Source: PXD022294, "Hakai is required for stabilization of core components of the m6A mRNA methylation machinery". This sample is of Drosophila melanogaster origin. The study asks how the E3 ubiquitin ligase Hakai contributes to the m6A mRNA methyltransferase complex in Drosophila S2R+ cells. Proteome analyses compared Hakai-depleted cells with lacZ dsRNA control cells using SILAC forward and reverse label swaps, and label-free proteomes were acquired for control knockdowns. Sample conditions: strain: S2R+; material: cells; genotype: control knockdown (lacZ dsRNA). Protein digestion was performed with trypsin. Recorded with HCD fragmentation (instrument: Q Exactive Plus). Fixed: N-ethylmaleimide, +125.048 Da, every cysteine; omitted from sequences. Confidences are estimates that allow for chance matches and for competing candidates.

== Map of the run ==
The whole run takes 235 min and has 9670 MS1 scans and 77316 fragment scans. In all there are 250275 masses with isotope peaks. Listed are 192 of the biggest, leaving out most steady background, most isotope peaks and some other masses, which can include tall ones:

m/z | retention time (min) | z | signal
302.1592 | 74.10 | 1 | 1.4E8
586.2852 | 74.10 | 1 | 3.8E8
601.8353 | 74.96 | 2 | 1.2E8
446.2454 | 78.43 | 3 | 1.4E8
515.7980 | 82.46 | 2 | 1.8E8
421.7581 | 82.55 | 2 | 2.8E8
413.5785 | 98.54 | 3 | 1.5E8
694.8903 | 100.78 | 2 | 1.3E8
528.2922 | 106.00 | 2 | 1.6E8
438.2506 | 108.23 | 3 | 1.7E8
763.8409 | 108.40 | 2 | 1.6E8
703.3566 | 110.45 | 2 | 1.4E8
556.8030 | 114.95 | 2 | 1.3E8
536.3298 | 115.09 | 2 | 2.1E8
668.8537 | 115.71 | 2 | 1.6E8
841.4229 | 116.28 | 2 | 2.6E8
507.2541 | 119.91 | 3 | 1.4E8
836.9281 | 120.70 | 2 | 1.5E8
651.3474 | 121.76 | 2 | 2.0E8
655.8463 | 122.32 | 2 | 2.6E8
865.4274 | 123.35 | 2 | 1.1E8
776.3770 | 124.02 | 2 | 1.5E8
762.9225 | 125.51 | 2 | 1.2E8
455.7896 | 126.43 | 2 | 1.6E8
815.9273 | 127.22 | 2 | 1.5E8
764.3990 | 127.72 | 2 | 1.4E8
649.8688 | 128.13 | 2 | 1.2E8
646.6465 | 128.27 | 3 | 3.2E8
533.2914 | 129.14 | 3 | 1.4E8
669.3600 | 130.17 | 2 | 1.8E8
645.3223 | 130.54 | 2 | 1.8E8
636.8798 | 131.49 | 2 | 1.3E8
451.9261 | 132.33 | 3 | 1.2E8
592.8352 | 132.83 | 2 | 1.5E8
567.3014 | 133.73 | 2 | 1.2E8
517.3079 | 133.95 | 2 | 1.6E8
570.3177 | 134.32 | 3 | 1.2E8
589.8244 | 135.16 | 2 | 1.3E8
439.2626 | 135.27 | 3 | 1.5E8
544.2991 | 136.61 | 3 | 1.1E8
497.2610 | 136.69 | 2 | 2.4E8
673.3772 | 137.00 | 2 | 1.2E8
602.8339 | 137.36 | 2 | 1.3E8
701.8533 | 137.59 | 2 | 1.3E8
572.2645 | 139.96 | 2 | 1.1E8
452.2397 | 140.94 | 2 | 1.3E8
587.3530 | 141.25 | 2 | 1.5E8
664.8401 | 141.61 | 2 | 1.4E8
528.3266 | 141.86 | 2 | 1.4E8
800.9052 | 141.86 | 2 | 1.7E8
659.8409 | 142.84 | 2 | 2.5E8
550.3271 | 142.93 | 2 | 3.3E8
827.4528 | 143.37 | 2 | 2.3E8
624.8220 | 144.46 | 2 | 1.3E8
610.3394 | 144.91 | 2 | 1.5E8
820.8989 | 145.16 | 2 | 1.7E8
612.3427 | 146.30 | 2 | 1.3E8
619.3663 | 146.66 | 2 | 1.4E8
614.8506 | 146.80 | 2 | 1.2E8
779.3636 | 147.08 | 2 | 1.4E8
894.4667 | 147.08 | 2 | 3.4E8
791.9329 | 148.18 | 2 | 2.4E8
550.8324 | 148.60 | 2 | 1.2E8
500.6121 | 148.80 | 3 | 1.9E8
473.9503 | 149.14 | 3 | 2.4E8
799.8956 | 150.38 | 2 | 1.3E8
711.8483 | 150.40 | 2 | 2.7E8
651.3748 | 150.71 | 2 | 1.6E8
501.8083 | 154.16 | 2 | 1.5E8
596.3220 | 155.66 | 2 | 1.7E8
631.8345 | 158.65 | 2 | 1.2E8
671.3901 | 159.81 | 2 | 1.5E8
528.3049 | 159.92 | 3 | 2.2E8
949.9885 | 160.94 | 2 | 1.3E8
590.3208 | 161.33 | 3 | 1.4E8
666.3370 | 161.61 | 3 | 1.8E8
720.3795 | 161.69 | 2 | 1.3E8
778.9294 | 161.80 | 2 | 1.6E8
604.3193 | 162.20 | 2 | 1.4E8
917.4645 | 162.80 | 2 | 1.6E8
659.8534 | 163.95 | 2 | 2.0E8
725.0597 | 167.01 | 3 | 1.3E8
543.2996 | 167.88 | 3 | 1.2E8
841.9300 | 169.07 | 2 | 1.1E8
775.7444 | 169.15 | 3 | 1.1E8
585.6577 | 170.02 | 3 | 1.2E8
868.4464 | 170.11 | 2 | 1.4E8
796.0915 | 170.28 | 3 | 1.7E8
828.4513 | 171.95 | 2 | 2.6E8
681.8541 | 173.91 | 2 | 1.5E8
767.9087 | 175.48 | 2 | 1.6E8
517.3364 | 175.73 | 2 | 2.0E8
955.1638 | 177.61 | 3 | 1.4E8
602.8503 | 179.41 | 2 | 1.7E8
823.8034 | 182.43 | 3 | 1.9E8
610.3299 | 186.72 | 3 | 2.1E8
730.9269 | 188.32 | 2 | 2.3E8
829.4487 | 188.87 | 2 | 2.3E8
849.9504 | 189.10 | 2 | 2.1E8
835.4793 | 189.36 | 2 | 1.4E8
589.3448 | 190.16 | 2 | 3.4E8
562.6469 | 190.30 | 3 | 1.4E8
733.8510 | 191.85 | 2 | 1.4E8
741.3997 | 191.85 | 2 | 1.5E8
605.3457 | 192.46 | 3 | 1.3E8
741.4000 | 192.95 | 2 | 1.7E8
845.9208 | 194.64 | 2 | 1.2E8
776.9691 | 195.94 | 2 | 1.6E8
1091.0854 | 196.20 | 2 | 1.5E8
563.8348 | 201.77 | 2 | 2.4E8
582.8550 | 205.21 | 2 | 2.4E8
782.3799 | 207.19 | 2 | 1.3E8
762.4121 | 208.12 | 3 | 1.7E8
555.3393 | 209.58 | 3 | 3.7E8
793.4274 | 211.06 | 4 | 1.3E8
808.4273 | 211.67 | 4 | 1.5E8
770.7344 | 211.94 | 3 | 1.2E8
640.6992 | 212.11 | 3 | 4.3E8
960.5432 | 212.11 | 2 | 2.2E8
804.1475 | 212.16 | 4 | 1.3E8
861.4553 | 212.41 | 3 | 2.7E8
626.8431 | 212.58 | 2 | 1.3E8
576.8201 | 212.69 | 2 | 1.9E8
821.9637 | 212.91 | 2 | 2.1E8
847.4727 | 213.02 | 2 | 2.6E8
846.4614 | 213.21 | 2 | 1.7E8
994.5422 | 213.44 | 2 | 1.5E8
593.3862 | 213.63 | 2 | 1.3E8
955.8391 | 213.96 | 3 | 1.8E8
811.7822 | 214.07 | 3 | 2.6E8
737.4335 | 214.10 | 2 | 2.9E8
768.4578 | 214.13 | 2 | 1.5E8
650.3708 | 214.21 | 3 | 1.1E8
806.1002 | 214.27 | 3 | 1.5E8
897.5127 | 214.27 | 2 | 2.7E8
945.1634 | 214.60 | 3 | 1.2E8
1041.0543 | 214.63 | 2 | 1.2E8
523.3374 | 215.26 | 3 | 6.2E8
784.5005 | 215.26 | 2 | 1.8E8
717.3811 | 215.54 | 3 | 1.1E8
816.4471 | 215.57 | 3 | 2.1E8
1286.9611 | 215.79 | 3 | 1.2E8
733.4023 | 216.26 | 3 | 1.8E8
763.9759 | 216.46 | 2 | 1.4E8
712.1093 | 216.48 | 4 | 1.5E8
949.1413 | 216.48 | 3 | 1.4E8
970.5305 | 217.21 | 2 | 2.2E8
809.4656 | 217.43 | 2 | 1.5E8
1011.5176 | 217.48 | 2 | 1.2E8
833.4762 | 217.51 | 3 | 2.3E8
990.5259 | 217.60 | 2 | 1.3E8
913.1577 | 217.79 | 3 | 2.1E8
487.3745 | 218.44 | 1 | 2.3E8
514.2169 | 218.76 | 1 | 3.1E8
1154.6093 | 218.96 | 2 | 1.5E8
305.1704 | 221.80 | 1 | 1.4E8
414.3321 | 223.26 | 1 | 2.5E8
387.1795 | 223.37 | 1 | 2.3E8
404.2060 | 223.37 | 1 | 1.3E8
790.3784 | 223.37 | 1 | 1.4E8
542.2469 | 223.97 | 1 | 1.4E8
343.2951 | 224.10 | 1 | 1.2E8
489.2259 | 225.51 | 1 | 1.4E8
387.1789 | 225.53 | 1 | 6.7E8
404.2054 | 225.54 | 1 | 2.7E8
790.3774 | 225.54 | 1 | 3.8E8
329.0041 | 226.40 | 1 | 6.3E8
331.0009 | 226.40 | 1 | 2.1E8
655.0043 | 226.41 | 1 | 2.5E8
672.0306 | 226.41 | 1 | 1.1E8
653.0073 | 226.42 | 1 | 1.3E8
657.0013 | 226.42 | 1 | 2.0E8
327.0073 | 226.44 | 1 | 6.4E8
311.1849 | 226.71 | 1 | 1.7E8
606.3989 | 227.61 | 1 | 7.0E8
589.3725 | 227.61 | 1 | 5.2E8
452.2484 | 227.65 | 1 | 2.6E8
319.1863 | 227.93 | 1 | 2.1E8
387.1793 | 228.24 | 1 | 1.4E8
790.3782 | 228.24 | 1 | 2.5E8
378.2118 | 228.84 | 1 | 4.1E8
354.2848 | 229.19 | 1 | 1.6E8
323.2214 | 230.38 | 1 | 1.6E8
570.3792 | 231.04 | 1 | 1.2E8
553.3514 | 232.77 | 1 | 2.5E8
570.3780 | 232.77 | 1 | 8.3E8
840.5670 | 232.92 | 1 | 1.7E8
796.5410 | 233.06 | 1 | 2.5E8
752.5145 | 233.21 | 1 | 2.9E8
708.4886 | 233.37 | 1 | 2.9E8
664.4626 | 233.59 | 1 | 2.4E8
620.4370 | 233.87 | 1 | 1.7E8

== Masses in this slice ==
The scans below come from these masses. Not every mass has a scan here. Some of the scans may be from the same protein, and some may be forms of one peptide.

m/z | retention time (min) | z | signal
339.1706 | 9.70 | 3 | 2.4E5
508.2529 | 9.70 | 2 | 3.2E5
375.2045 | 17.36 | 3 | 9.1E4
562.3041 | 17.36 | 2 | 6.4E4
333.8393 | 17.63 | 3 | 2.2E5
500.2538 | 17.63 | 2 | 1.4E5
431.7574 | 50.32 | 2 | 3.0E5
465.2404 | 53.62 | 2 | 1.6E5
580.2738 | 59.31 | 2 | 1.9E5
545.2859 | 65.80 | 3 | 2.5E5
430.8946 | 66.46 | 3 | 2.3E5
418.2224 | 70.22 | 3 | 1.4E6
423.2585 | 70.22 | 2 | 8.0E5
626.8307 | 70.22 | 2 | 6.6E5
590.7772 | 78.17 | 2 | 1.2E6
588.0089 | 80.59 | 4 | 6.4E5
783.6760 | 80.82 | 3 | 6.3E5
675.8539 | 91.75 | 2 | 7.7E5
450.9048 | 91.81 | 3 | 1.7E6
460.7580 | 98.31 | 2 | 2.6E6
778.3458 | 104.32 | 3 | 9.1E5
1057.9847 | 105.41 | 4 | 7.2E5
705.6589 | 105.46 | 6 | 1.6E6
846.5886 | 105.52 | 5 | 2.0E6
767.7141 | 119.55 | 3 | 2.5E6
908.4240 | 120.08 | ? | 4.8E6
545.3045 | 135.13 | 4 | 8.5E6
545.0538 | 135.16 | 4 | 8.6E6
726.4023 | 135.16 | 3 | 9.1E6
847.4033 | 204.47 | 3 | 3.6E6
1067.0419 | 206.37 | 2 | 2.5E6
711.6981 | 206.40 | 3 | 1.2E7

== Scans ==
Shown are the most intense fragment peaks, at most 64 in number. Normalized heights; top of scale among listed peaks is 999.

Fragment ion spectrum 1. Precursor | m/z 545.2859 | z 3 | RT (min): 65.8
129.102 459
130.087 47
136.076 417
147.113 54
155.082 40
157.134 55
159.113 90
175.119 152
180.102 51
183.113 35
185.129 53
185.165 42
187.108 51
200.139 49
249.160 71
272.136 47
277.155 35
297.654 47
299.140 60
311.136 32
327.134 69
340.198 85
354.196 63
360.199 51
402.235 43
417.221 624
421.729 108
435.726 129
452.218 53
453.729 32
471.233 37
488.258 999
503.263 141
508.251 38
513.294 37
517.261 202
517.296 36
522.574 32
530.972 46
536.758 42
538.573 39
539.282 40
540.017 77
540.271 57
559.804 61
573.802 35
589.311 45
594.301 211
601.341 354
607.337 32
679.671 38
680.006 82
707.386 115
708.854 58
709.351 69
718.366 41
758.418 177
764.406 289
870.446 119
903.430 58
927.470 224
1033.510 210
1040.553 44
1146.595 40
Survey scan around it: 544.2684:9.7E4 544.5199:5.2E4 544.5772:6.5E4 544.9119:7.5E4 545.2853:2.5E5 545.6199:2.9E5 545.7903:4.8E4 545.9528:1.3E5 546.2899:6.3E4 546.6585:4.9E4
Best match: AKQEHIYYIAGANR (0.99)
Fragment ions: {"y1": 175.119, "y3": 360.199, "y4": 417.221, "y5": 488.258, "y6": 601.341, "y7": 764.406, "y8": 927.470, "y9": 1040.553, "y10 2+": 589.311, "b2": 200.139, "b5": 594.301, "b5 2+": 297.654, "b6": 707.386, "b6 2+": 354.196, "b7": 870.446, "b7 2+": 435.726, "b8": 1033.510, "b8 2+": 517.261, "b9": 1146.595, "b9 2+": 573.802, "y2-NH3": 272.136, "y5-NH3": 471.233, "y12-H2O 2+": 708.854, "y12-NH3 2+": 709.351, "b2-NH3": 183.113, "b8-H2O 2+": 508.251, "precursor-H2O 3+": 539.282, "int(IA-CO)": 157.134, "int(IA)": 185.129, "int(IY-CO)": 249.160, "int(IY)": 277.155, "int(YY-CO)": 299.140, "int(YY)": 327.134, "imm(Y)": 136.076}

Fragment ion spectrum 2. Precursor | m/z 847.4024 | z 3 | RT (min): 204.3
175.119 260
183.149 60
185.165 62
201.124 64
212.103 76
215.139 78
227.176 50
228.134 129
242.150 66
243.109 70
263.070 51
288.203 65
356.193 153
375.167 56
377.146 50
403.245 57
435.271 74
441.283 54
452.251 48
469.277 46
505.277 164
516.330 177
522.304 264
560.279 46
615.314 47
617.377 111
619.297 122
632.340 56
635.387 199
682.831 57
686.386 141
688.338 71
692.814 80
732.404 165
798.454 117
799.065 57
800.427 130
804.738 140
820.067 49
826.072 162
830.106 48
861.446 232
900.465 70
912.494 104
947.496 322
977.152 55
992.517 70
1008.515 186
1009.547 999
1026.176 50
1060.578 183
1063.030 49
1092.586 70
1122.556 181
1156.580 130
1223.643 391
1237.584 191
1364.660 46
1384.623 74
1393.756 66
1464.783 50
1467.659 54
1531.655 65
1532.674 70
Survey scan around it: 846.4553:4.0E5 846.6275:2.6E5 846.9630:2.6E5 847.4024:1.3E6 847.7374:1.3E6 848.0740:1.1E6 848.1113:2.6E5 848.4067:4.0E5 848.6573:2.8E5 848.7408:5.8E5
Best match: RVFITDEFNDM(ox)M(ox)PNYLSFIR (0.99)
Fragment ions: {"y1": 175.119, "y2": 288.203, "y3": 435.271, "y4": 522.304, "y5": 635.387, "y6": 798.454, "y7": 912.494, "y8": 1009.547, "y8 2+": 505.277, "y9": 1156.580, "y12": 1532.674, "b3": 403.245, "b4": 516.330, "b5": 617.377, "b6": 732.404, "b7": 861.446, "b8": 1008.515, "b9": 1122.556, "b10": 1237.584, "b10 2+": 619.297, "b11": 1384.623, "b11 2+": 692.814, "b12": 1531.655, "y8-NH3": 992.517, "y9-CH4SO": 1092.586, "b12-CH4SO": 1467.659, "precursor-CH4SO 3+": 826.072, "int(LS)": 201.124, "int(PN)": 212.103, "int(IT)": 215.139, "int(DM(ox))": 263.070, "int(PNY)": 375.167, "int(FND)": 377.146}

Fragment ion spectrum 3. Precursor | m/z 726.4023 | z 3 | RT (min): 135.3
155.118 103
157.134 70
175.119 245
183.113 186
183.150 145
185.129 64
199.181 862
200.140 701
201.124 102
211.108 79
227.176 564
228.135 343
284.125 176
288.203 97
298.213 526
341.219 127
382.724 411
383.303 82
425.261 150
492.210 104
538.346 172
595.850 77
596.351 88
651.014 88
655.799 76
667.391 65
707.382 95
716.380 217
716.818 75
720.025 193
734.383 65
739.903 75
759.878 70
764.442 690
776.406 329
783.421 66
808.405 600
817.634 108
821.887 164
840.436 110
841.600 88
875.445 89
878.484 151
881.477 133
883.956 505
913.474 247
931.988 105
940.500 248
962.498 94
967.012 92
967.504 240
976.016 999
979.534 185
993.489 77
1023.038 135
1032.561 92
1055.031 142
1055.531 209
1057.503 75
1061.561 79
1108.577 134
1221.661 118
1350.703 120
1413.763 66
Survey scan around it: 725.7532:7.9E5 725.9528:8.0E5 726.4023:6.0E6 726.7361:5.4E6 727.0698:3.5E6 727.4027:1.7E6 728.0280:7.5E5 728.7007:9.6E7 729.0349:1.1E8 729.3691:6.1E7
Best match: LLALSNSKELETNPELHIR (0.99)
Fragment ions: {"y1": 175.119, "y2": 288.203, "y3": 425.261, "y4": 538.346, "y5": 667.391, "y6": 764.442, "y6 2+": 382.724, "y7": 878.484, "y8": 979.534, "y9": 1108.577, "y10": 1221.661, "y11": 1350.703, "y12 2+": 739.903, "y13 2+": 783.421, "y14 2+": 840.436, "y15 2+": 883.956, "y16 2+": 940.500, "y17 2+": 976.016, "y17 3+": 651.014, "y18 2+": 1032.561, "b2": 227.176, "b3": 298.213, "b13": 1413.763, "b13 2+": 707.382, "y8-NH3": 962.498, "y15-NH3 2+": 875.445, "y16-NH3 2+": 931.988, "y17-H2O 2+": 967.012, "y17-NH3 2+": 967.504, "a2": 199.181, "int(LA-CO)": 157.134, "int(LS-H2O)": 183.113, "int(LA)": 185.129, "int(LS)": 201.124}

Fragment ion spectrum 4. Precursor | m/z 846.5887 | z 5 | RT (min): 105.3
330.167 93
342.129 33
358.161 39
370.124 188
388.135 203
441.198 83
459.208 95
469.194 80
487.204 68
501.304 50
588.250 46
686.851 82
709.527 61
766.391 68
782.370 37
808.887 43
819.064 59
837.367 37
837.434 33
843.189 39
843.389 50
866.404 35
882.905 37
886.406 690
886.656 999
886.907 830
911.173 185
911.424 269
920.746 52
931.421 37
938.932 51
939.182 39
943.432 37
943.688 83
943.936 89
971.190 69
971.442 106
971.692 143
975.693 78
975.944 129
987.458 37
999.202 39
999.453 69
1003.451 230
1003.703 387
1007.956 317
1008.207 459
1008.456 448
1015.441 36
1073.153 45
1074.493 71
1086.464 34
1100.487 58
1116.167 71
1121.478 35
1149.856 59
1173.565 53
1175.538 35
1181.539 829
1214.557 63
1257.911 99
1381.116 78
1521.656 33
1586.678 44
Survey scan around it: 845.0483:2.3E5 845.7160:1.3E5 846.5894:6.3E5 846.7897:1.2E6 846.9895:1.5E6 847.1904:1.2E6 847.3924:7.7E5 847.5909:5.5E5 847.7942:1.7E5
Best match: TVEEEVPVEEEAKPEKSEDDVEDEDAKVEEAEDEKPK (0.90)
Fragment ions: {"y4": 501.304, "y9": 1074.493, "y10": 1173.565, "y12 2+": 686.851, "y14 2+": 808.887, "y15 2+": 866.404, "y24 3+": 920.746, "y28 3+": 1073.153, "y29 3+": 1116.167, "y31 3+": 1181.539, "y32 3+": 1214.557, "b3": 330.167, "b4": 459.208, "b5": 588.250, "y17-H2O 2+": 971.442, "b4-H2O": 441.198, "precursor-NH3 5+": 843.189, "int(VEE)": 358.161, "int(EEE-H2O)": 370.124, "int(EEE)": 388.135, "int(VEEE)": 487.204, "precursor-NH3 5+ isotope": 843.389}

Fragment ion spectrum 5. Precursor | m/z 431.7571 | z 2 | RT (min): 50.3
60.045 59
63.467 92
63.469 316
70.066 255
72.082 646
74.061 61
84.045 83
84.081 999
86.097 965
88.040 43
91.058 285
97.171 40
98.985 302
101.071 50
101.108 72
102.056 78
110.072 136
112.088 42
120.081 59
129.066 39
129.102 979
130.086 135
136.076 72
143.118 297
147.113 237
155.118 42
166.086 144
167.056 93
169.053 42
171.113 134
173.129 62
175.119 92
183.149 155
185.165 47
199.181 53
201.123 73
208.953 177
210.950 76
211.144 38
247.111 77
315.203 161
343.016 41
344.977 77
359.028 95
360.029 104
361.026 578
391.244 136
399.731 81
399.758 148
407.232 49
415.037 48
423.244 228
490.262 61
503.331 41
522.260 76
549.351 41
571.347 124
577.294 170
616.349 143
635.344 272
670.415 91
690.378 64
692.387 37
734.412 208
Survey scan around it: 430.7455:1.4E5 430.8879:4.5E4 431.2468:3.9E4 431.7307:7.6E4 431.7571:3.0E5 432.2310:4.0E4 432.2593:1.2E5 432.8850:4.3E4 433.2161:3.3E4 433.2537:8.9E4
Best match: KVLDM(ox)LK (0.99)
Fragment ions: {"y1": 147.113, "y3": 407.232, "y4": 522.260, "y5": 635.344, "y6": 734.412, "y1-H2O": 129.102, "y1-NH3": 130.086, "y5-CH4SO": 571.347, "y6-CH4SO": 670.415, "b2-NH3": 211.144, "a1": 101.108, "precursor-CH4SO 2+": 399.758, "precursor-NH3 2+": 423.244, "imm(V)": 72.082, "imm(K-NH3)": 84.081, "imm(L/I)": 86.097, "imm(D)": 88.040}

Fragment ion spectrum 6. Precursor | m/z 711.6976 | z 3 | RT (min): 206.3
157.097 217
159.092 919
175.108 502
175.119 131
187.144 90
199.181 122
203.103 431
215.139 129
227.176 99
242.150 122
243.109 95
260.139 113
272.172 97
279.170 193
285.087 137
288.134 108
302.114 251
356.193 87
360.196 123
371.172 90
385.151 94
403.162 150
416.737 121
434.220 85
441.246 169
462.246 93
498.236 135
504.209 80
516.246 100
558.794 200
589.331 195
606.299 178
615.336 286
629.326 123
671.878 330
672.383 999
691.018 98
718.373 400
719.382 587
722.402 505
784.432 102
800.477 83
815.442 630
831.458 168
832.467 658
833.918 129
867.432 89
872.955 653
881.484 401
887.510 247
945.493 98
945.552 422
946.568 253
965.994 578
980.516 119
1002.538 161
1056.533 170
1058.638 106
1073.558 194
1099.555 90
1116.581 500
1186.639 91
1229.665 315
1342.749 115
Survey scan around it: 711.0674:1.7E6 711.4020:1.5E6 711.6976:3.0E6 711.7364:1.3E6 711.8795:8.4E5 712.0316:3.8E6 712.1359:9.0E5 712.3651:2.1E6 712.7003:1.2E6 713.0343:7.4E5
Best match: TTWDWTLINDSKPIWTR (0.99)
Fragment ions: {"y1": 175.119, "y3": 462.246, "y5": 672.383, "y6": 800.477, "y7": 887.510, "y8": 1002.538, "y9": 1116.581, "y9 2+": 558.794, "y10": 1229.665, "y10 2+": 615.336, "y11": 1342.749, "y11 2+": 671.878, "y12 2+": 722.402, "y13 2+": 815.442, "y14 2+": 872.955, "y15 2+": 965.994, "b2": 203.103, "b4": 504.209, "y9-NH3": 1099.555, "b3-H2O": 371.172, "a2": 175.108, "int(TL-CO)": 187.144, "int(LI-CO)": 199.181, "int(TL)": 215.139, "int(LI)": 227.176, "int(TW-CO)": 260.139, "int(TW)": 288.134, "int(WD)": 302.114, "int(TWD-H2O)": 385.151, "int(TWD)": 403.162, "int(DWTL)": 516.246, "imm(W)": 159.092}

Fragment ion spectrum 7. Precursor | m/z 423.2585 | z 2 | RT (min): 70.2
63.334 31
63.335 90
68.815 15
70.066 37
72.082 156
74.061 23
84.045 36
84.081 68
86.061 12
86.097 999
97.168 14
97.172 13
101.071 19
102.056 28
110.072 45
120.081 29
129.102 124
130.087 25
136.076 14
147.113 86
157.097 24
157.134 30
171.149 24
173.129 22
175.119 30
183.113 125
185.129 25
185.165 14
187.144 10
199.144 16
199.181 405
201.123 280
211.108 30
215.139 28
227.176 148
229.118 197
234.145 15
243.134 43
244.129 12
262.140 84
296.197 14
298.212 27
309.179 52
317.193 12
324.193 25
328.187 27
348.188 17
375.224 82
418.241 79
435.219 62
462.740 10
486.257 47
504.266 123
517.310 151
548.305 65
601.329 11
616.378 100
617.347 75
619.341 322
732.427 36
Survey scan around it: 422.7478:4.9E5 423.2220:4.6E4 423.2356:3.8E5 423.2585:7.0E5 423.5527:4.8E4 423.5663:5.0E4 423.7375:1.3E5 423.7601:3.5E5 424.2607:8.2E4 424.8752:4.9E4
Best match: LLALSNSK (0.99)
Fragment ions: {"y1": 147.113, "y2": 234.145, "y3": 348.188, "y4": 435.219, "y5": 548.305, "y6": 619.341, "y7": 732.427, "b2": 227.176, "b3": 298.212, "y1-H2O": 129.102, "y1-NH3": 130.087, "y6-H2O": 601.329, "a2": 199.181, "int(LA-CO)": 157.134, "int(LS-CO)": 173.129, "int(LS-H2O)": 183.113, "int(LA)": 185.129, "int(LS)": 201.123, "imm(K-NH3)": 84.081, "imm(L/I)": 86.097}
Looks chimeric with: DLVVTAAR (2+), giving y1 175.119, b2 229.118, y3 317.193, b3 328.187, y4 418.241, y5 517.310, y6 616.378

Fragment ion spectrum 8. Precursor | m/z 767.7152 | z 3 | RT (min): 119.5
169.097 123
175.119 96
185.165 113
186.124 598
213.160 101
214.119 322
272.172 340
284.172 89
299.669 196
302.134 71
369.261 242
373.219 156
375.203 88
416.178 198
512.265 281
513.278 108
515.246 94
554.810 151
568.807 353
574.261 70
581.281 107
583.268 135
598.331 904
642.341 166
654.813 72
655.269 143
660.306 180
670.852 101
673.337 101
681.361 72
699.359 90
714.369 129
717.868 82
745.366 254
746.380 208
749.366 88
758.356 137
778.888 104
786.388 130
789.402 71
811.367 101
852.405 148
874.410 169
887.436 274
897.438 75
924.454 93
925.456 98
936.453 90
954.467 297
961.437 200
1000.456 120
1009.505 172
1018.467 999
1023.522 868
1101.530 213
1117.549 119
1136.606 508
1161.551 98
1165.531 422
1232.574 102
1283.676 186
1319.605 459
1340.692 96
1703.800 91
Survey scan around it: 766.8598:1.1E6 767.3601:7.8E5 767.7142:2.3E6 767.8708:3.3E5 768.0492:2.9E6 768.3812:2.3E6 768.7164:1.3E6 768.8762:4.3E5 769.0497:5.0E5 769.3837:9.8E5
Best match: VLRPPGGGSSDIFGSEM(ox)PQTPR (0.99)
Fragment ions: {"y1": 175.119, "y2": 272.172, "y3": 373.219, "y5": 598.331, "y5 2+": 299.669, "y6": 745.366, "y7": 874.410, "y8": 961.437, "y9": 1018.467, "y10": 1165.531, "y10 2+": 583.268, "y21 2+": 1101.530, "b2": 213.160, "b3": 369.261, "b11": 1023.522, "b11 2+": 512.265, "b12": 1136.606, "b12 2+": 568.807, "b13": 1283.676, "b13 2+": 642.341, "b14": 1340.692, "b14 2+": 670.852, "b15 2+": 714.369, "b16 2+": 778.888, "b17": 1703.800, "b17 2+": 852.405, "y8-CH4SO": 897.438, "y9-CH4SO": 954.467, "y9-H2O": 1000.456, "y10-H2O 2+": 574.261, "a2": 185.165, "precursor-CH4SO 3+": 746.380}
Looks chimeric with: NVSDVMTSWTQHK (2+), giving b2 214.119, y2 284.172, b4 416.178, y4 513.278, b5 515.246, y5 699.359, y6 786.388, y7 887.436, y9 1117.549, y10 1232.574, y11 1319.605

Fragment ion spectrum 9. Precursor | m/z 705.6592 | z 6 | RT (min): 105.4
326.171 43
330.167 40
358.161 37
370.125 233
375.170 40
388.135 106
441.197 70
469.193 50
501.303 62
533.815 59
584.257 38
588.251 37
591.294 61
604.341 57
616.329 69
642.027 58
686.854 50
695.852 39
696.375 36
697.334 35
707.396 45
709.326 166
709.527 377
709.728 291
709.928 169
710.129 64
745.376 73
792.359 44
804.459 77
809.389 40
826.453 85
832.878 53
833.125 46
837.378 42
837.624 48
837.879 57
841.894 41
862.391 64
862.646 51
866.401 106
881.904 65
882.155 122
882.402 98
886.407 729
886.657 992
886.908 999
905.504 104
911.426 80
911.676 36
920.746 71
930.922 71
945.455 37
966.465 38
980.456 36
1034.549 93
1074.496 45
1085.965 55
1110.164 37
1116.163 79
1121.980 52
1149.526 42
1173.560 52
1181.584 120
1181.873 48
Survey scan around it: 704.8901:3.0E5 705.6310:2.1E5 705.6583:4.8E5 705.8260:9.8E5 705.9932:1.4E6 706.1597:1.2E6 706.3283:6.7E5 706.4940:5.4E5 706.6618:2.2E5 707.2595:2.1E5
Same neutral mass as scan 4, at another charge and at about the same time. The peaks in common include scan 4's b5, y4, y9, y10, y12 2+, y15 2+, y24 3+ and y29 3+.
Best match: TVEEEVPVEEEAKPEKSEDDVEDEDAKVEEAEDEKPK (0.90)
Fragment ions: {"y4": 501.303, "y5": 616.329, "y6": 745.376, "y8": 945.455, "y9": 1074.496, "y10": 1173.560, "y12 2+": 686.854, "y15 2+": 866.401, "y16 2+": 930.922, "y17 2+": 980.456, "y24 3+": 920.746, "y29 3+": 1116.163, "b3": 330.167, "b5": 588.251, "b4-H2O": 441.197}
Looks chimeric with: NIM(ox)ETSLTQSLR (2+), giving b3 375.170, y5 604.341, y7 804.459, y8 905.504, y9 1034.549, y10 1181.584

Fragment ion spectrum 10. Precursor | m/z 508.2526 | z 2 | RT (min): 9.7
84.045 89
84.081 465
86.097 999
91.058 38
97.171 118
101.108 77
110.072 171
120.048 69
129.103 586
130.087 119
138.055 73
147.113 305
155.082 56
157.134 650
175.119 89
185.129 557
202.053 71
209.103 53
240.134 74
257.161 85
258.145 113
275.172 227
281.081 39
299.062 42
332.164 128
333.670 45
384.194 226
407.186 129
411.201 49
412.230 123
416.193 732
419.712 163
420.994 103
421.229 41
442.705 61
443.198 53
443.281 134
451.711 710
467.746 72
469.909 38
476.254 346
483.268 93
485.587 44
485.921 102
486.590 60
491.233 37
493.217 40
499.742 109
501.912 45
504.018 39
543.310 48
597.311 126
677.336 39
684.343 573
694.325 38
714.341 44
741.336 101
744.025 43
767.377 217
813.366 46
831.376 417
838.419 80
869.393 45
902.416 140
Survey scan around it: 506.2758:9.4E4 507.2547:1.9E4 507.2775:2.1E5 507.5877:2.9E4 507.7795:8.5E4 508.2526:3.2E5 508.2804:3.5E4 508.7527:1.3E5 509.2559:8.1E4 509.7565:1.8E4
Best match: LAM(ox)SNAHQK (0.99)
Fragment ions: {"y1": 147.113, "y2": 275.172, "y3": 412.230, "y4": 483.268, "y5": 597.311, "y6": 684.343, "y7": 831.376, "y7 2+": 416.193, "y8": 902.416, "y8 2+": 451.711, "b2": 185.129, "b3": 332.164, "b7": 741.336, "b8": 869.393, "y1-H2O": 129.103, "y1-NH3": 130.087, "y2-H2O": 257.161, "y2-NH3": 258.145, "y6-H2O 2+": 333.670, "y7-CH4SO": 767.377, "y7-H2O": 813.366, "y7-CH4SO 2+": 384.194, "y7-H2O 2+": 407.186, "y8-CH4SO": 838.419, "y8-CH4SO 2+": 419.712, "y8-H2O 2+": 442.705, "y8-NH3 2+": 443.198, "b7-CH4SO": 677.336, "a2": 157.134, "precursor-CH4SO 2+": 476.254, "precursor-NH3 2+": 499.742, "int(AH)": 209.103, "imm(Q-NH3)": 84.045, "imm(K-NH3)": 84.081, "imm(L/I)": 86.097, "imm(K)": 101.108, "imm(H)": 110.072}

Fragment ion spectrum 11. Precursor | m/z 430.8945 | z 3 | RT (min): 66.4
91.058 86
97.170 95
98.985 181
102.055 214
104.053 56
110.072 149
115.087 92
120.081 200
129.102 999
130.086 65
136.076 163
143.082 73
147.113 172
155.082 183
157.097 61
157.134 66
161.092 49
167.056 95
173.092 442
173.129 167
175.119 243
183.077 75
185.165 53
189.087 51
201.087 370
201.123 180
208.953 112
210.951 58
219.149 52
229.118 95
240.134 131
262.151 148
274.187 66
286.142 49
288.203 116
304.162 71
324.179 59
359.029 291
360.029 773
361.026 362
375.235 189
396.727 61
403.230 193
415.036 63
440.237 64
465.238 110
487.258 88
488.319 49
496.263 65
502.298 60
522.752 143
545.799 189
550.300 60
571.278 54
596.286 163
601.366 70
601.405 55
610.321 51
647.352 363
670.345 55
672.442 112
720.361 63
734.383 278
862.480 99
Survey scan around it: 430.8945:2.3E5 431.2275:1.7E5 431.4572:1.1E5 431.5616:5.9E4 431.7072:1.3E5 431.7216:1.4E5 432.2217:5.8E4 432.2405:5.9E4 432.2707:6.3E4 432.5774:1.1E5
Best match: AEVEKSPFVER (0.99)
Fragment ions: {"y1": 175.119, "y2": 304.162, "y3": 403.230, "y4": 550.300, "y5": 647.352, "y5 2+": 324.179, "y6": 734.383, "y7": 862.480, "y8 2+": 496.263, "y9 2+": 545.799, "y10 2+": 610.321, "b2": 201.087, "y8-H2O 2+": 487.258, "b2-H2O": 183.077, "a2": 173.092, "imm(E)": 102.055, "imm(F)": 120.081}
Looks chimeric with: GVEAHNPNAYVMHAGR (4+), giving b2 157.097, b3 286.142, y4 440.237, y5 571.278, y6 670.345

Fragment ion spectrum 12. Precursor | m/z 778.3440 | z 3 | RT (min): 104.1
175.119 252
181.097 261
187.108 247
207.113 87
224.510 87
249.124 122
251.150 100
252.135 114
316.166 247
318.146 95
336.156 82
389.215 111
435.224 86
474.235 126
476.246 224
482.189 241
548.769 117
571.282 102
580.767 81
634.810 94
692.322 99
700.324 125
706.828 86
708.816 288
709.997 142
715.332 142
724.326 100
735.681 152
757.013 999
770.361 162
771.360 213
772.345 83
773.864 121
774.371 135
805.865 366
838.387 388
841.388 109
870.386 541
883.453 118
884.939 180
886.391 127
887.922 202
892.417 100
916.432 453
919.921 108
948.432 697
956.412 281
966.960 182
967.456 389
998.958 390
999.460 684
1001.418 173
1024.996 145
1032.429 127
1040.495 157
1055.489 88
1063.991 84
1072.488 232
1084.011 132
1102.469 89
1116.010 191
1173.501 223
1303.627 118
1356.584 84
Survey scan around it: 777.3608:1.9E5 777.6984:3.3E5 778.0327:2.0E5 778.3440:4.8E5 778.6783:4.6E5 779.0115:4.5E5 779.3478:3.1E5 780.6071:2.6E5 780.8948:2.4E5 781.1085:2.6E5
Best match: RVEADEADDTAKDM(ox)AVM(ox)MFR (0.40) / RVEADEADDTAKDMAVM(ox)M(ox)FR (0.30) / RVEADEADDTAKDM(ox)AVMM(ox)FR (0.25)
The fragments leave the site open.
Fragment ions for the leading candidate: {"y1": 175.119, "y6": 770.361, "y8": 1032.429, "y9 2+": 580.767, "y12 2+": 724.326, "b5": 571.282, "b6": 700.324, "b7": 771.360, "b8": 886.391, "b9": 1001.418, "b10": 1102.469, "b11": 1173.501, "b13 2+": 708.816, "y9-CH4SO 2+": 548.769, "y12-CH4SO 2+": 692.322, "precursor-CH4SO 3+": 757.013, "precursor-H2O 3+": 772.345}

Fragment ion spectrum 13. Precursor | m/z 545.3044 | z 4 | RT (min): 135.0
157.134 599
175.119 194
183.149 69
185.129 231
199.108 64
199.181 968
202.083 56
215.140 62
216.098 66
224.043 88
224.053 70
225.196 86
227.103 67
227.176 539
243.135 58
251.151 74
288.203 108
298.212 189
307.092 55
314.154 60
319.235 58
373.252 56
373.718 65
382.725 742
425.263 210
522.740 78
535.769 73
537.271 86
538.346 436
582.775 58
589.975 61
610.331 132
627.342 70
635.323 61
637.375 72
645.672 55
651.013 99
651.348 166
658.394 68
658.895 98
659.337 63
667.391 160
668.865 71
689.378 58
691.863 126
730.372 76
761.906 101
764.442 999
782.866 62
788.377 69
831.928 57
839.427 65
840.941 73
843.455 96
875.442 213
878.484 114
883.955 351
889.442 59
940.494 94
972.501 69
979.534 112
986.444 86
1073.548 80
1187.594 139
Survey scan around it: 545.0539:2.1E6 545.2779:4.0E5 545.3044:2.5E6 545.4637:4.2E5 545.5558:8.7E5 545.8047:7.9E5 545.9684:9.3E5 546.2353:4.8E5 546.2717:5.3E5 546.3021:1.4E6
Best match: LLALSNSKELETNPELHIR isolated at M+1 (0.99)
Fragment ions: {"y1": 175.119, "y2": 288.203, "y3": 425.263, "y4": 538.346, "y5": 667.391, "y6": 764.442, "y6 2+": 382.725, "y7": 878.484, "y8": 979.534, "y15 2+": 883.955, "y16 2+": 940.494, "y17 3+": 651.013, "b2": 227.176, "b3": 298.212, "y6-H2O 2+": 373.718, "y14-NH3 2+": 831.928, "y15-NH3 2+": 875.442, "a2": 199.181, "int(LA-CO)": 157.134, "int(LA)": 185.129, "int(PE-CO)": 199.108, "int(SN)": 202.083, "int(EL-CO)": 215.140, "int(TN)": 216.098, "int(PE)": 227.103, "int(EL)": 243.135, "int(LH)": 251.151, "y17 3+ isotope": 651.348}

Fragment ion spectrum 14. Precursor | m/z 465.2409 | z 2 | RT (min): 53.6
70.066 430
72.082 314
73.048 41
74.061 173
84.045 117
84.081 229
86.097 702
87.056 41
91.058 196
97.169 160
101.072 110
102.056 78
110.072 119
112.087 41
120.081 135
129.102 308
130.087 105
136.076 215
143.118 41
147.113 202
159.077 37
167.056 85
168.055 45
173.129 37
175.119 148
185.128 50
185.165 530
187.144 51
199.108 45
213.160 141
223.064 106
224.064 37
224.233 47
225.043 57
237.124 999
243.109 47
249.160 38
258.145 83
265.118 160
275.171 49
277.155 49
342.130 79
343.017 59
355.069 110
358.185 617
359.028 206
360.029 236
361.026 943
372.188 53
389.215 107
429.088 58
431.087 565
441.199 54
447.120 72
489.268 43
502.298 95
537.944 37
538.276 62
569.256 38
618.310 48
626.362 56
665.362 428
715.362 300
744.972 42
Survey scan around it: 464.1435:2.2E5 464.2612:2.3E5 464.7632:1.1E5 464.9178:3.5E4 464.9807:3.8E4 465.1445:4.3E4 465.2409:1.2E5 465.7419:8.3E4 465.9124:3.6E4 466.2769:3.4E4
Best match: TYYLNQK (0.99)
Fragment ions: {"y1": 147.113, "y2": 275.171, "y3": 389.215, "y4": 502.298, "y5": 665.362, "b2": 265.118, "y1-H2O": 129.102, "y1-NH3": 130.087, "y2-NH3": 258.145, "y3-NH3": 372.188, "a1": 74.061, "a2": 237.124, "imm(Q-NH3)": 84.045, "imm(K-NH3)": 84.081, "imm(L/I)": 86.097, "imm(N)": 87.056, "imm(Q)": 101.072, "imm(Y)": 136.076}

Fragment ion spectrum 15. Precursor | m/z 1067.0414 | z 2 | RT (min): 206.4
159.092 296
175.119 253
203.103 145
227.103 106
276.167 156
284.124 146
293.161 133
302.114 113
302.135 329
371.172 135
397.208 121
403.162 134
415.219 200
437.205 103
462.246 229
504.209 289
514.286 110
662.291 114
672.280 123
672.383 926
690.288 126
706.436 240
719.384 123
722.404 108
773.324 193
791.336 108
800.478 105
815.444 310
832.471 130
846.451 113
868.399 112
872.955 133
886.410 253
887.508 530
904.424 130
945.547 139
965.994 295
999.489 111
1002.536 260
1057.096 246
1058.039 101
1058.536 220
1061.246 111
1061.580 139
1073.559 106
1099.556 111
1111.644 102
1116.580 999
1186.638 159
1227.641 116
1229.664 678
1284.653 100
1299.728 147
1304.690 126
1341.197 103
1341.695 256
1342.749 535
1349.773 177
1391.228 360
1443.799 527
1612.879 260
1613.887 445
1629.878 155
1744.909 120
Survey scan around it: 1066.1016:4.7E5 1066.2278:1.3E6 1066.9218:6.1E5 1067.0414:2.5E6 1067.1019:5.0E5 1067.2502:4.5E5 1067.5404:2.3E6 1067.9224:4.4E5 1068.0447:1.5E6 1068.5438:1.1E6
The same neutral mass as scan 6, in a different charge state and at about the same time. Shared peaks include that scan's y8, y9, y10, y11, y12 2+, y13 2+, y14 2+ and y15 2+.
Best match: TTWDWTLINDSKPIWTR (0.99)
Fragment ions: {"y1": 175.119, "y2": 276.167, "y3": 462.246, "y5": 672.383, "y6": 800.478, "y7": 887.508, "y8": 1002.536, "y9": 1116.580, "y10": 1229.664, "y11": 1342.749, "y12": 1443.799, "y12 2+": 722.404, "y13": 1629.878, "y13 2+": 815.444, "y14": 1744.909, "y14 2+": 872.955, "y15 2+": 965.994, "b2": 203.103, "b4": 504.209, "b5": 690.288, "b6": 791.336, "b7": 904.424, "y9-NH3": 1099.556, "b3-H2O": 371.172, "b5-H2O": 672.280, "b6-H2O": 773.324, "b7-H2O": 886.410, "b8-H2O": 999.489, "a5": 662.291, "precursor-H2O 2+": 1058.039, "precursor-NH3 2+": 1058.536, "int(WD)": 302.114, "int(TWD)": 403.162, "imm(W)": 159.092}

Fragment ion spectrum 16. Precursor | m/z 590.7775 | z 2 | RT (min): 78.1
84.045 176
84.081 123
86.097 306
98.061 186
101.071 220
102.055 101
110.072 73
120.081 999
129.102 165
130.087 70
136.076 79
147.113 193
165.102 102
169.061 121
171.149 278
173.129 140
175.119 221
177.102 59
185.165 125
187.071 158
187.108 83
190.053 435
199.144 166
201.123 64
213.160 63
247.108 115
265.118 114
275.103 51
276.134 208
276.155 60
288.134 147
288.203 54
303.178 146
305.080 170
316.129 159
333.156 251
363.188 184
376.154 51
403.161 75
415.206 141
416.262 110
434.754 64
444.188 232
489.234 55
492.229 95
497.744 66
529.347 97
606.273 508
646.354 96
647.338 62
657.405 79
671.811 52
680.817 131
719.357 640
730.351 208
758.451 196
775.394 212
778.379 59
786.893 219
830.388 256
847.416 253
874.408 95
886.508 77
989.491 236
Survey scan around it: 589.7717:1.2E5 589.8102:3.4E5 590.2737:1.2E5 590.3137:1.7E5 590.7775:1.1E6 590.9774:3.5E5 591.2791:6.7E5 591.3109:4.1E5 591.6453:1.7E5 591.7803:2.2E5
Best match: EGFQLNESEK (0.99)
Fragment ions: {"y1": 147.113, "y2": 276.155, "y3": 363.188, "y4": 492.229, "y5": 606.273, "y6": 719.357, "y7": 847.416, "y8 2+": 497.744, "b2": 187.071, "y1-H2O": 129.102, "y1-NH3": 130.087, "y7-NH3": 830.388, "y7-H2O 2+": 415.206, "y8-NH3 2+": 489.234, "b2-H2O": 169.061, "b3-H2O": 316.129, "b4-H2O": 444.188, "a1": 102.055, "int(FQ)": 276.134, "int(GFQ)": 333.156, "imm(E-H2O)": 84.045, "imm(K-NH3)": 84.081, "imm(L/I)": 86.097, "imm(Q)": 101.071, "imm(F)": 120.081}
Looks chimeric with: EYQTQLIQR (2+), giving y1 175.119, y2 303.178, y3 416.262, y4 529.347, y5 657.405, y6 758.451, y7 886.508

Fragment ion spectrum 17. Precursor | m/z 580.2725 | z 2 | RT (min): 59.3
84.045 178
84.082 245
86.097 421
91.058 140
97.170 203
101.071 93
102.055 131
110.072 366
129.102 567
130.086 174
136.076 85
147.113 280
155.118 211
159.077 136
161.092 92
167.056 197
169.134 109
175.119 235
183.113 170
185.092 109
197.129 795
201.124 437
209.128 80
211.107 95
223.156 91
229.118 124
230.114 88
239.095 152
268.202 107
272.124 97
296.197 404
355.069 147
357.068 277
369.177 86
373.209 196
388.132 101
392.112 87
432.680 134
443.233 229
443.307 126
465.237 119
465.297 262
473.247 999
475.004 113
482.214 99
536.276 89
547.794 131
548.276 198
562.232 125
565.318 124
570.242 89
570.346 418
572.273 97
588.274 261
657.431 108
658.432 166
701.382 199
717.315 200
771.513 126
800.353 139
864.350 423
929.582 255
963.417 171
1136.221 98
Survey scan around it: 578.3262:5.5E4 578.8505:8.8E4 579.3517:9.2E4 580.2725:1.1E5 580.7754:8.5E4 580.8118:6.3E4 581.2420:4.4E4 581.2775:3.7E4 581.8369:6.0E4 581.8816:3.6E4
Best match: (+26)-LGVM(ox)EDPSNR (0.85) / another sequence or form (0.15)
Fragment ions: {"y1": 175.119, "y4": 473.247, "y5": 588.274, "y6": 717.315, "y7": 864.350, "y7 2+": 432.680, "y8": 963.417, "y8 2+": 482.214, "b2": 197.129, "b3": 296.197, "b4": 443.233, "b5": 572.273, "y7-CH4SO": 800.353, "a2": 169.134, "a3": 268.202, "precursor-CH4SO 2+": 548.276, "int(M(ox)ED)": 392.112, "imm(E-H2O)": 84.045, "imm(L/I)": 86.097, "imm(E)": 102.055}

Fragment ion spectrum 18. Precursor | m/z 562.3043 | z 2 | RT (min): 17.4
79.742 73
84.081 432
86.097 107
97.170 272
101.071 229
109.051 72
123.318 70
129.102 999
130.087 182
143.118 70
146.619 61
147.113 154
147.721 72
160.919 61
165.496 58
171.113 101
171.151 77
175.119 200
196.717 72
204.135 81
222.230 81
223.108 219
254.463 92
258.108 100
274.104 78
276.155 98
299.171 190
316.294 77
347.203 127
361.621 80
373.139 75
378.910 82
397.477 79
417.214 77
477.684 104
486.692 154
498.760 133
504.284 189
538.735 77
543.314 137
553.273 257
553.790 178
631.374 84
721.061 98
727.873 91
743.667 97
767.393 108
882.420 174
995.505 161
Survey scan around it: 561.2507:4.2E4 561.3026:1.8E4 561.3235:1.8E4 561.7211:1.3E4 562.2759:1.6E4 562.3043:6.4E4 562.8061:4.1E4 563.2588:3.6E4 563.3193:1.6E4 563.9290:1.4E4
Best match: KIDKEAYEK (0.99)
Fragment ions: {"y1": 147.113, "y2": 276.155, "y6": 767.393, "y7": 882.420, "y8": 995.505, "y1-H2O": 129.102, "y1-NH3": 130.087, "precursor-NH3 2+": 553.790, "imm(K-NH3)": 84.081, "imm(L/I)": 86.097}

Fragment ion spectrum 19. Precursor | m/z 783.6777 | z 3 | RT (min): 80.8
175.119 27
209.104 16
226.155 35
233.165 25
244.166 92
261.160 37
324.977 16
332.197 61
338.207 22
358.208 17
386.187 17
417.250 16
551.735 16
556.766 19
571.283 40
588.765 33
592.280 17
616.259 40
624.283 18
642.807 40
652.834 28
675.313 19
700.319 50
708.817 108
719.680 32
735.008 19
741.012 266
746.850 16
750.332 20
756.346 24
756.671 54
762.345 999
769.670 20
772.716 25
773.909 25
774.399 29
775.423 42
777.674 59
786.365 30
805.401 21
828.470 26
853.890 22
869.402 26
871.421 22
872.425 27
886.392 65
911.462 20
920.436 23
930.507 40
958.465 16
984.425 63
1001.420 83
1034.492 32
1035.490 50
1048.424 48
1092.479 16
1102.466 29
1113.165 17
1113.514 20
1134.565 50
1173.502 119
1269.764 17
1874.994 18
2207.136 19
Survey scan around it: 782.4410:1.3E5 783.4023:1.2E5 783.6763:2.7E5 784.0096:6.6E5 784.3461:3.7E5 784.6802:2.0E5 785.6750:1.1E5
Best match: RVEADEADDTAKDM(ox)AVMM(diox)FR (0.45) / RVEADEADDTAKDM(ox)AVM(diox)MFR (0.45)
The fragments leave the site open.
Fragment ions for the leading candidate: {"y1": 175.119, "y4": 616.259, "y6": 786.365, "y8": 1048.424, "y9 2+": 588.765, "y10 2+": 624.283, "b5": 571.283, "b7 2+": 386.187, "b8": 886.392, "b9": 1001.420, "b10": 1102.466, "b10 2+": 551.735, "b11": 1173.502, "b13 2+": 708.817, "y7-CH4SO": 869.402, "y8-CH4SO": 984.425, "y9-CH4SO 2+": 556.766, "precursor-CH4SO 3+": 762.345, "precursor-H2O 3+": 777.674}

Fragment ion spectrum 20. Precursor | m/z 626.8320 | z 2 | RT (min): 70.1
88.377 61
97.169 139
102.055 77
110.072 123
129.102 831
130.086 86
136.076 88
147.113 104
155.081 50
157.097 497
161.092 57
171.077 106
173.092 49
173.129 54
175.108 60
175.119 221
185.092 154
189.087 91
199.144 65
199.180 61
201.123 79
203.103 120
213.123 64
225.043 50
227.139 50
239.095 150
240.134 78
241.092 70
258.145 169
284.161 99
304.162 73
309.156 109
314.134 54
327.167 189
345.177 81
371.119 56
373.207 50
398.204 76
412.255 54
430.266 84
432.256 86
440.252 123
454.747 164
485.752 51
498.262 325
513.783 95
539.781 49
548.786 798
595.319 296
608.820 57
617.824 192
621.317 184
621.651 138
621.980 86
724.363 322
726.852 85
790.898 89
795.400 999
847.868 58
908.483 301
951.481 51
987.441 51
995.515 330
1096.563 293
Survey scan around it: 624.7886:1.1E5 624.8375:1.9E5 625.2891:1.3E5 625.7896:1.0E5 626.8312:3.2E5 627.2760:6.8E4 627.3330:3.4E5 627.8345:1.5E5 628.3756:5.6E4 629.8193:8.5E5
Best match: GVTSLAEYKER (0.99)
Fragment ions: {"y1": 175.119, "y2": 304.162, "y3": 432.256, "y4": 595.319, "y5": 724.363, "y6": 795.400, "y6 2+": 398.204, "y7": 908.483, "y7 2+": 454.747, "y8": 995.515, "y8 2+": 498.262, "y9": 1096.563, "y9 2+": 548.786, "b2": 157.097, "b3": 258.145, "b4": 345.177, "b3-H2O": 240.134, "b4-H2O": 327.167, "b5-H2O": 440.252, "a2": 129.102, "precursor-H2O 2+": 617.824, "int(TS-CO)": 161.092, "int(TS-H2O)": 171.077, "int(VT-CO)": 173.129, "int(TS)": 189.087, "int(VT)": 201.123, "int(TSLA)": 373.207, "imm(E)": 102.055, "imm(Y)": 136.076}

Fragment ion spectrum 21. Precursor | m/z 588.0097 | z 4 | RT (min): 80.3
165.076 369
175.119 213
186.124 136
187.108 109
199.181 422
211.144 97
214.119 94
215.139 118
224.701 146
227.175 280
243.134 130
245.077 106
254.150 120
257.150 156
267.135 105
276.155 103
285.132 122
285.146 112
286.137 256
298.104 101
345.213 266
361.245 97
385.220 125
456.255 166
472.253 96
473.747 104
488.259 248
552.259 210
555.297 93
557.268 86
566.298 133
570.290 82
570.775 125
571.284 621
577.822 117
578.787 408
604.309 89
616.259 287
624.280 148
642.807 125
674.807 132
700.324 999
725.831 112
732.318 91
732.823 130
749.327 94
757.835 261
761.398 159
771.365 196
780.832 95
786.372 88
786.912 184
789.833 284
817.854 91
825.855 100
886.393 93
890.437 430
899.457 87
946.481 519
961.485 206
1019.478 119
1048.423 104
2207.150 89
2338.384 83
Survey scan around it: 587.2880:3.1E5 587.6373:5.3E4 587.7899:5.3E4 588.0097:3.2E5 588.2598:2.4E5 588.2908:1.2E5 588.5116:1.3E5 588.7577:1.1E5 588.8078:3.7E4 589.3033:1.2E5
Best match: RVEADEADDTAKDM(ox)AVM(diox)MFR (0.55) / RVEADEADDTAKDM(ox)AVMM(diox)FR (0.35)
The fragments leave the site open.
Fragment ions for the leading candidate: {"y1": 175.119, "y4": 616.259, "y6": 786.372, "y8": 1048.423, "y10 2+": 624.280, "y11 2+": 674.807, "y12 2+": 732.318, "y13 2+": 789.833, "b3": 385.220, "b4": 456.255, "b5": 571.284, "b6": 700.324, "b7": 771.365, "b8": 886.393, "b15 2+": 817.854, "y11-CH4SO 2+": 642.807, "y13-CH4SO 2+": 757.835, "y13-H2O 2+": 780.832, "y12 2+ isotope": 732.823}

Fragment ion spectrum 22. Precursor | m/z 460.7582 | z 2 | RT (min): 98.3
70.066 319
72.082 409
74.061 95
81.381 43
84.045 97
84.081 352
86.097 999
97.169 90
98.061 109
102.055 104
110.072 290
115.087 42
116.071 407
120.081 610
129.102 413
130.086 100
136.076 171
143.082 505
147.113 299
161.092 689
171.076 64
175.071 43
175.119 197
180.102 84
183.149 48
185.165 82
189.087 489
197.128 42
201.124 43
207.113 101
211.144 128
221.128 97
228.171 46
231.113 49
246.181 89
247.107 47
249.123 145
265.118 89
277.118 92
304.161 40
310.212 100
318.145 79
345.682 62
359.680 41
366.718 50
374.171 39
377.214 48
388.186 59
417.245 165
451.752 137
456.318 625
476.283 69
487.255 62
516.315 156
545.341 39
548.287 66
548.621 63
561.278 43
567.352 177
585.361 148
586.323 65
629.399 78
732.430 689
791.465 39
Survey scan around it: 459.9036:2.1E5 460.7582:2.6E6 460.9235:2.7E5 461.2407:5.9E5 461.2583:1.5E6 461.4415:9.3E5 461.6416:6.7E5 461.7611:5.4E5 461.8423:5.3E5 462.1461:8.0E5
Best match: STFEPLVK (0.99)
Fragment ions: {"y1": 147.113, "y2": 246.181, "y4": 456.318, "y5": 585.361, "y6": 732.430, "y6 2+": 366.718, "y7 2+": 417.245, "b2": 189.087, "y1-H2O": 129.102, "y1-NH3": 130.086, "y2-H2O": 228.171, "y5-H2O": 567.352, "b2-H2O": 171.076, "b3-H2O": 318.145, "a2": 161.092, "precursor-H2O 2+": 451.752, "int(PL-CO)": 183.149, "int(PL)": 211.144, "int(TF-CO)": 221.128, "int(TF-H2O)": 231.113, "int(TF)": 249.123, "int(FE)": 277.118, "int(PLV)": 310.212, "int(FEP)": 374.171, "int(FEPL)": 487.255, "imm(P)": 70.066, "imm(V)": 72.082, "imm(T)": 74.061, "imm(E-H2O)": 84.045, "imm(K-NH3)": 84.081, "imm(L/I)": 86.097, "imm(E)": 102.055, "imm(F)": 120.081}

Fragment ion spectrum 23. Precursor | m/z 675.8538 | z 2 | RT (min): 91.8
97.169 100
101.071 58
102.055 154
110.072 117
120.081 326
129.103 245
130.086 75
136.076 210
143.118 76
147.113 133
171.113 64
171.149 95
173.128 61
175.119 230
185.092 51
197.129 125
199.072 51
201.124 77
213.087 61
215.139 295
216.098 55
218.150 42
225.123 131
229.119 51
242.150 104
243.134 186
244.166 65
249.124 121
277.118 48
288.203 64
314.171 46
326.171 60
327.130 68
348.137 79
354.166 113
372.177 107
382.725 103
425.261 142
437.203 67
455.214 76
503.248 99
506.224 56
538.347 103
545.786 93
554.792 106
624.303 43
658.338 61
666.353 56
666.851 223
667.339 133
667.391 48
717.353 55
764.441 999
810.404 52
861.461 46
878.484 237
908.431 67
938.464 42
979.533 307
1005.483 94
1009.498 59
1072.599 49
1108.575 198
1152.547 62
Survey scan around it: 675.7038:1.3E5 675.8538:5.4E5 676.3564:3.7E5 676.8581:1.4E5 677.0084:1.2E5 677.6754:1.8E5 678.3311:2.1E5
Compared with scan 3, this peptide measures about 826.49 Da lighter. Shared peaks include that scan's y3, y4, y5, y6, y6 2+, y7, y8 and y9.
Best match: ELETNPELHIR (0.99)
Fragment ions: {"y1": 175.119, "y2": 288.203, "y3": 425.261, "y4": 538.347, "y5": 667.391, "y6": 764.441, "y6 2+": 382.725, "y7": 878.484, "y8": 979.533, "y9": 1108.575, "y9 2+": 554.792, "b2": 243.134, "b3": 372.177, "y7-NH3": 861.461, "y9-H2O 2+": 545.786, "b2-H2O": 225.123, "b3-H2O": 354.166, "b4-H2O": 455.214, "b8-H2O": 908.431, "a1": 102.055, "a2": 215.139, "precursor-H2O 2+": 666.851, "precursor-NH3 2+": 667.339, "int(TN)": 216.098, "imm(H)": 110.072}

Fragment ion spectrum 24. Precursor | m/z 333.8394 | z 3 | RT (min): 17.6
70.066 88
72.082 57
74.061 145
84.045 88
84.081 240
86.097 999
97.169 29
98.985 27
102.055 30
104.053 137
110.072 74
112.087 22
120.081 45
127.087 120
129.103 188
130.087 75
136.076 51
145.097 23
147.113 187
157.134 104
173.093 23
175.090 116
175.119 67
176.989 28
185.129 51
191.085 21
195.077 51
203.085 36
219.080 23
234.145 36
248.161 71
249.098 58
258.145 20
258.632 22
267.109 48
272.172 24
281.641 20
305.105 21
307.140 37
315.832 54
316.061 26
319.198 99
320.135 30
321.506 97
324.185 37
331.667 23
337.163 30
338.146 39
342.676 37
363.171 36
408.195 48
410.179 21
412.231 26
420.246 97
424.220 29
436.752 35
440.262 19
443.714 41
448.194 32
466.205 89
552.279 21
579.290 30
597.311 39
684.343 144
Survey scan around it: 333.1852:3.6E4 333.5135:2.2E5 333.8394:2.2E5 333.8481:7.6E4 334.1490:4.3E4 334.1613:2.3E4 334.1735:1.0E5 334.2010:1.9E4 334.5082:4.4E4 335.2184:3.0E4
Compared with scan 10, this peptide measures about 15.99 Da lighter. The peaks in common include scan 10's b2, y1, y3, y5 and y6. Shifted by that mass, divided by the ion's charge: scan 10's y7 2+ to 408.195, y8 2+ to 443.714.
Best match: LAMSNAHQK (0.99)
Fragment ions: {"y1": 147.113, "y1 2+": 74.061, "y3": 412.231, "y5": 597.311, "y6": 684.343, "y6 2+": 342.676, "y7 2+": 408.195, "y8 2+": 443.714, "b2": 185.129, "b7 2+": 363.171, "y1-H2O": 129.103, "y1-NH3": 130.087, "y2-NH3": 258.145, "a2": 157.134, "int(AM-CO)": 175.090, "int(MS-CO)": 191.085, "int(AM)": 203.085, "int(MS)": 219.080, "int(AHQ)": 337.163, "int(SNAH)": 410.179, "imm(Q-NH3)": 84.045, "imm(K-NH3)": 84.081, "imm(L/I)": 86.097, "imm(M)": 104.053, "imm(H)": 110.072}
Looks chimeric with: EHAQLTATK (3+), giving y2 248.161, b2 267.109, y3 319.198, b3 338.146, y4 420.246, b4 466.205, b5 579.290

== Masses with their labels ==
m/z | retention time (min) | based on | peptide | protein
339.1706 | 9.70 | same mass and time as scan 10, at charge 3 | LAM(ox)SNAHQK | Gp93
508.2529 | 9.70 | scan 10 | LAM(ox)SNAHQK | Gp93
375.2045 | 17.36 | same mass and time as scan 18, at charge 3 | KIDKEAYEK | Gp93
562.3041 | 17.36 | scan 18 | KIDKEAYEK | Gp93
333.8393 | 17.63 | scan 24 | LAMSNAHQK | Gp93
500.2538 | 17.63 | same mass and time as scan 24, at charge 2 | LAMSNAHQK | Gp93
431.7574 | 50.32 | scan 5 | KVLDM(ox)LK | Gp93
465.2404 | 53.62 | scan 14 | TYYLNQK | Gp93
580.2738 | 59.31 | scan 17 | (+26)-LGVM(ox)EDPSNR | Gp93
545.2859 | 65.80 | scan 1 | AKQEHIYYIAGANR | Gp93
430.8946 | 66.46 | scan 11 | AEVEKSPFVER | Gp93
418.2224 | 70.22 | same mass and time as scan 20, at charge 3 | GVTSLAEYKER | Gp93
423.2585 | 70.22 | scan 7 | LLALSNSK | Gp93
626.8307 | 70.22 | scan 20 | GVTSLAEYKER | Gp93
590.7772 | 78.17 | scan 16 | EGFQLNESEK | Gp93
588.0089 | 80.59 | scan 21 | RVEADEADDTAKDM(ox)AVM(diox)MFR (site uncertain) | Gp93
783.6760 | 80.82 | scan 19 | RVEADEADDTAKDM(ox)AVMM(diox)FR (site uncertain) | Gp93
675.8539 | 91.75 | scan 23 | ELETNPELHIR | Gp93
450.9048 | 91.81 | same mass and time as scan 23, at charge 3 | ELETNPELHIR | Gp93
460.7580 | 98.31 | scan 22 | STFEPLVK | Gp93
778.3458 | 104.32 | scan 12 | RVEADEADDTAKDM(ox)AVM(ox)MFR (site uncertain) | Gp93
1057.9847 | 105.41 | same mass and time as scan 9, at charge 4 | TVEEEVPVEEEAKPEKSEDDVEDEDAKVEEAEDEKPK | Gp93
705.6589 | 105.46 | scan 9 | TVEEEVPVEEEAKPEKSEDDVEDEDAKVEEAEDEKPK | Gp93
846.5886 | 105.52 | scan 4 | TVEEEVPVEEEAKPEKSEDDVEDEDAKVEEAEDEKPK | Gp93
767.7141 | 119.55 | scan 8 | VLRPPGGGSSDIFGSEM(ox)PQTPR | Jupiter
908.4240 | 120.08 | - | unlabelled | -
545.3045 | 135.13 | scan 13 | LLALSNSKELETNPELHIR isolated at M+1 | Gp93
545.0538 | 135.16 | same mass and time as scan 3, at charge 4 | LLALSNSKELETNPELHIR | Gp93
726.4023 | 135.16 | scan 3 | LLALSNSKELETNPELHIR | Gp93
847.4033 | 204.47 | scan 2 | RVFITDEFNDM(ox)M(ox)PNYLSFIR | Gp93
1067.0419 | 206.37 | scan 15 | TTWDWTLINDSKPIWTR | Gp93
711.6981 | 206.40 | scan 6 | TTWDWTLINDSKPIWTR | Gp93

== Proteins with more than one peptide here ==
- Scans 1, 2, 3, 4, 5, 6, 7, 9, 10, 11, 12, 13, 14, 15, 16, 17, 18, 19, 20, 21, 22, 23 and 24: 17 peptides of Heat shock protein 83 (Gp93, Q9VAY2). These scans cover residues 116-134, 286-322, 329-345, 414-433, 466-481, 492-501, 517-527, 530-554, 591-600, 610-617, 658-666, 673-679 and 697-716 of its 787 residues.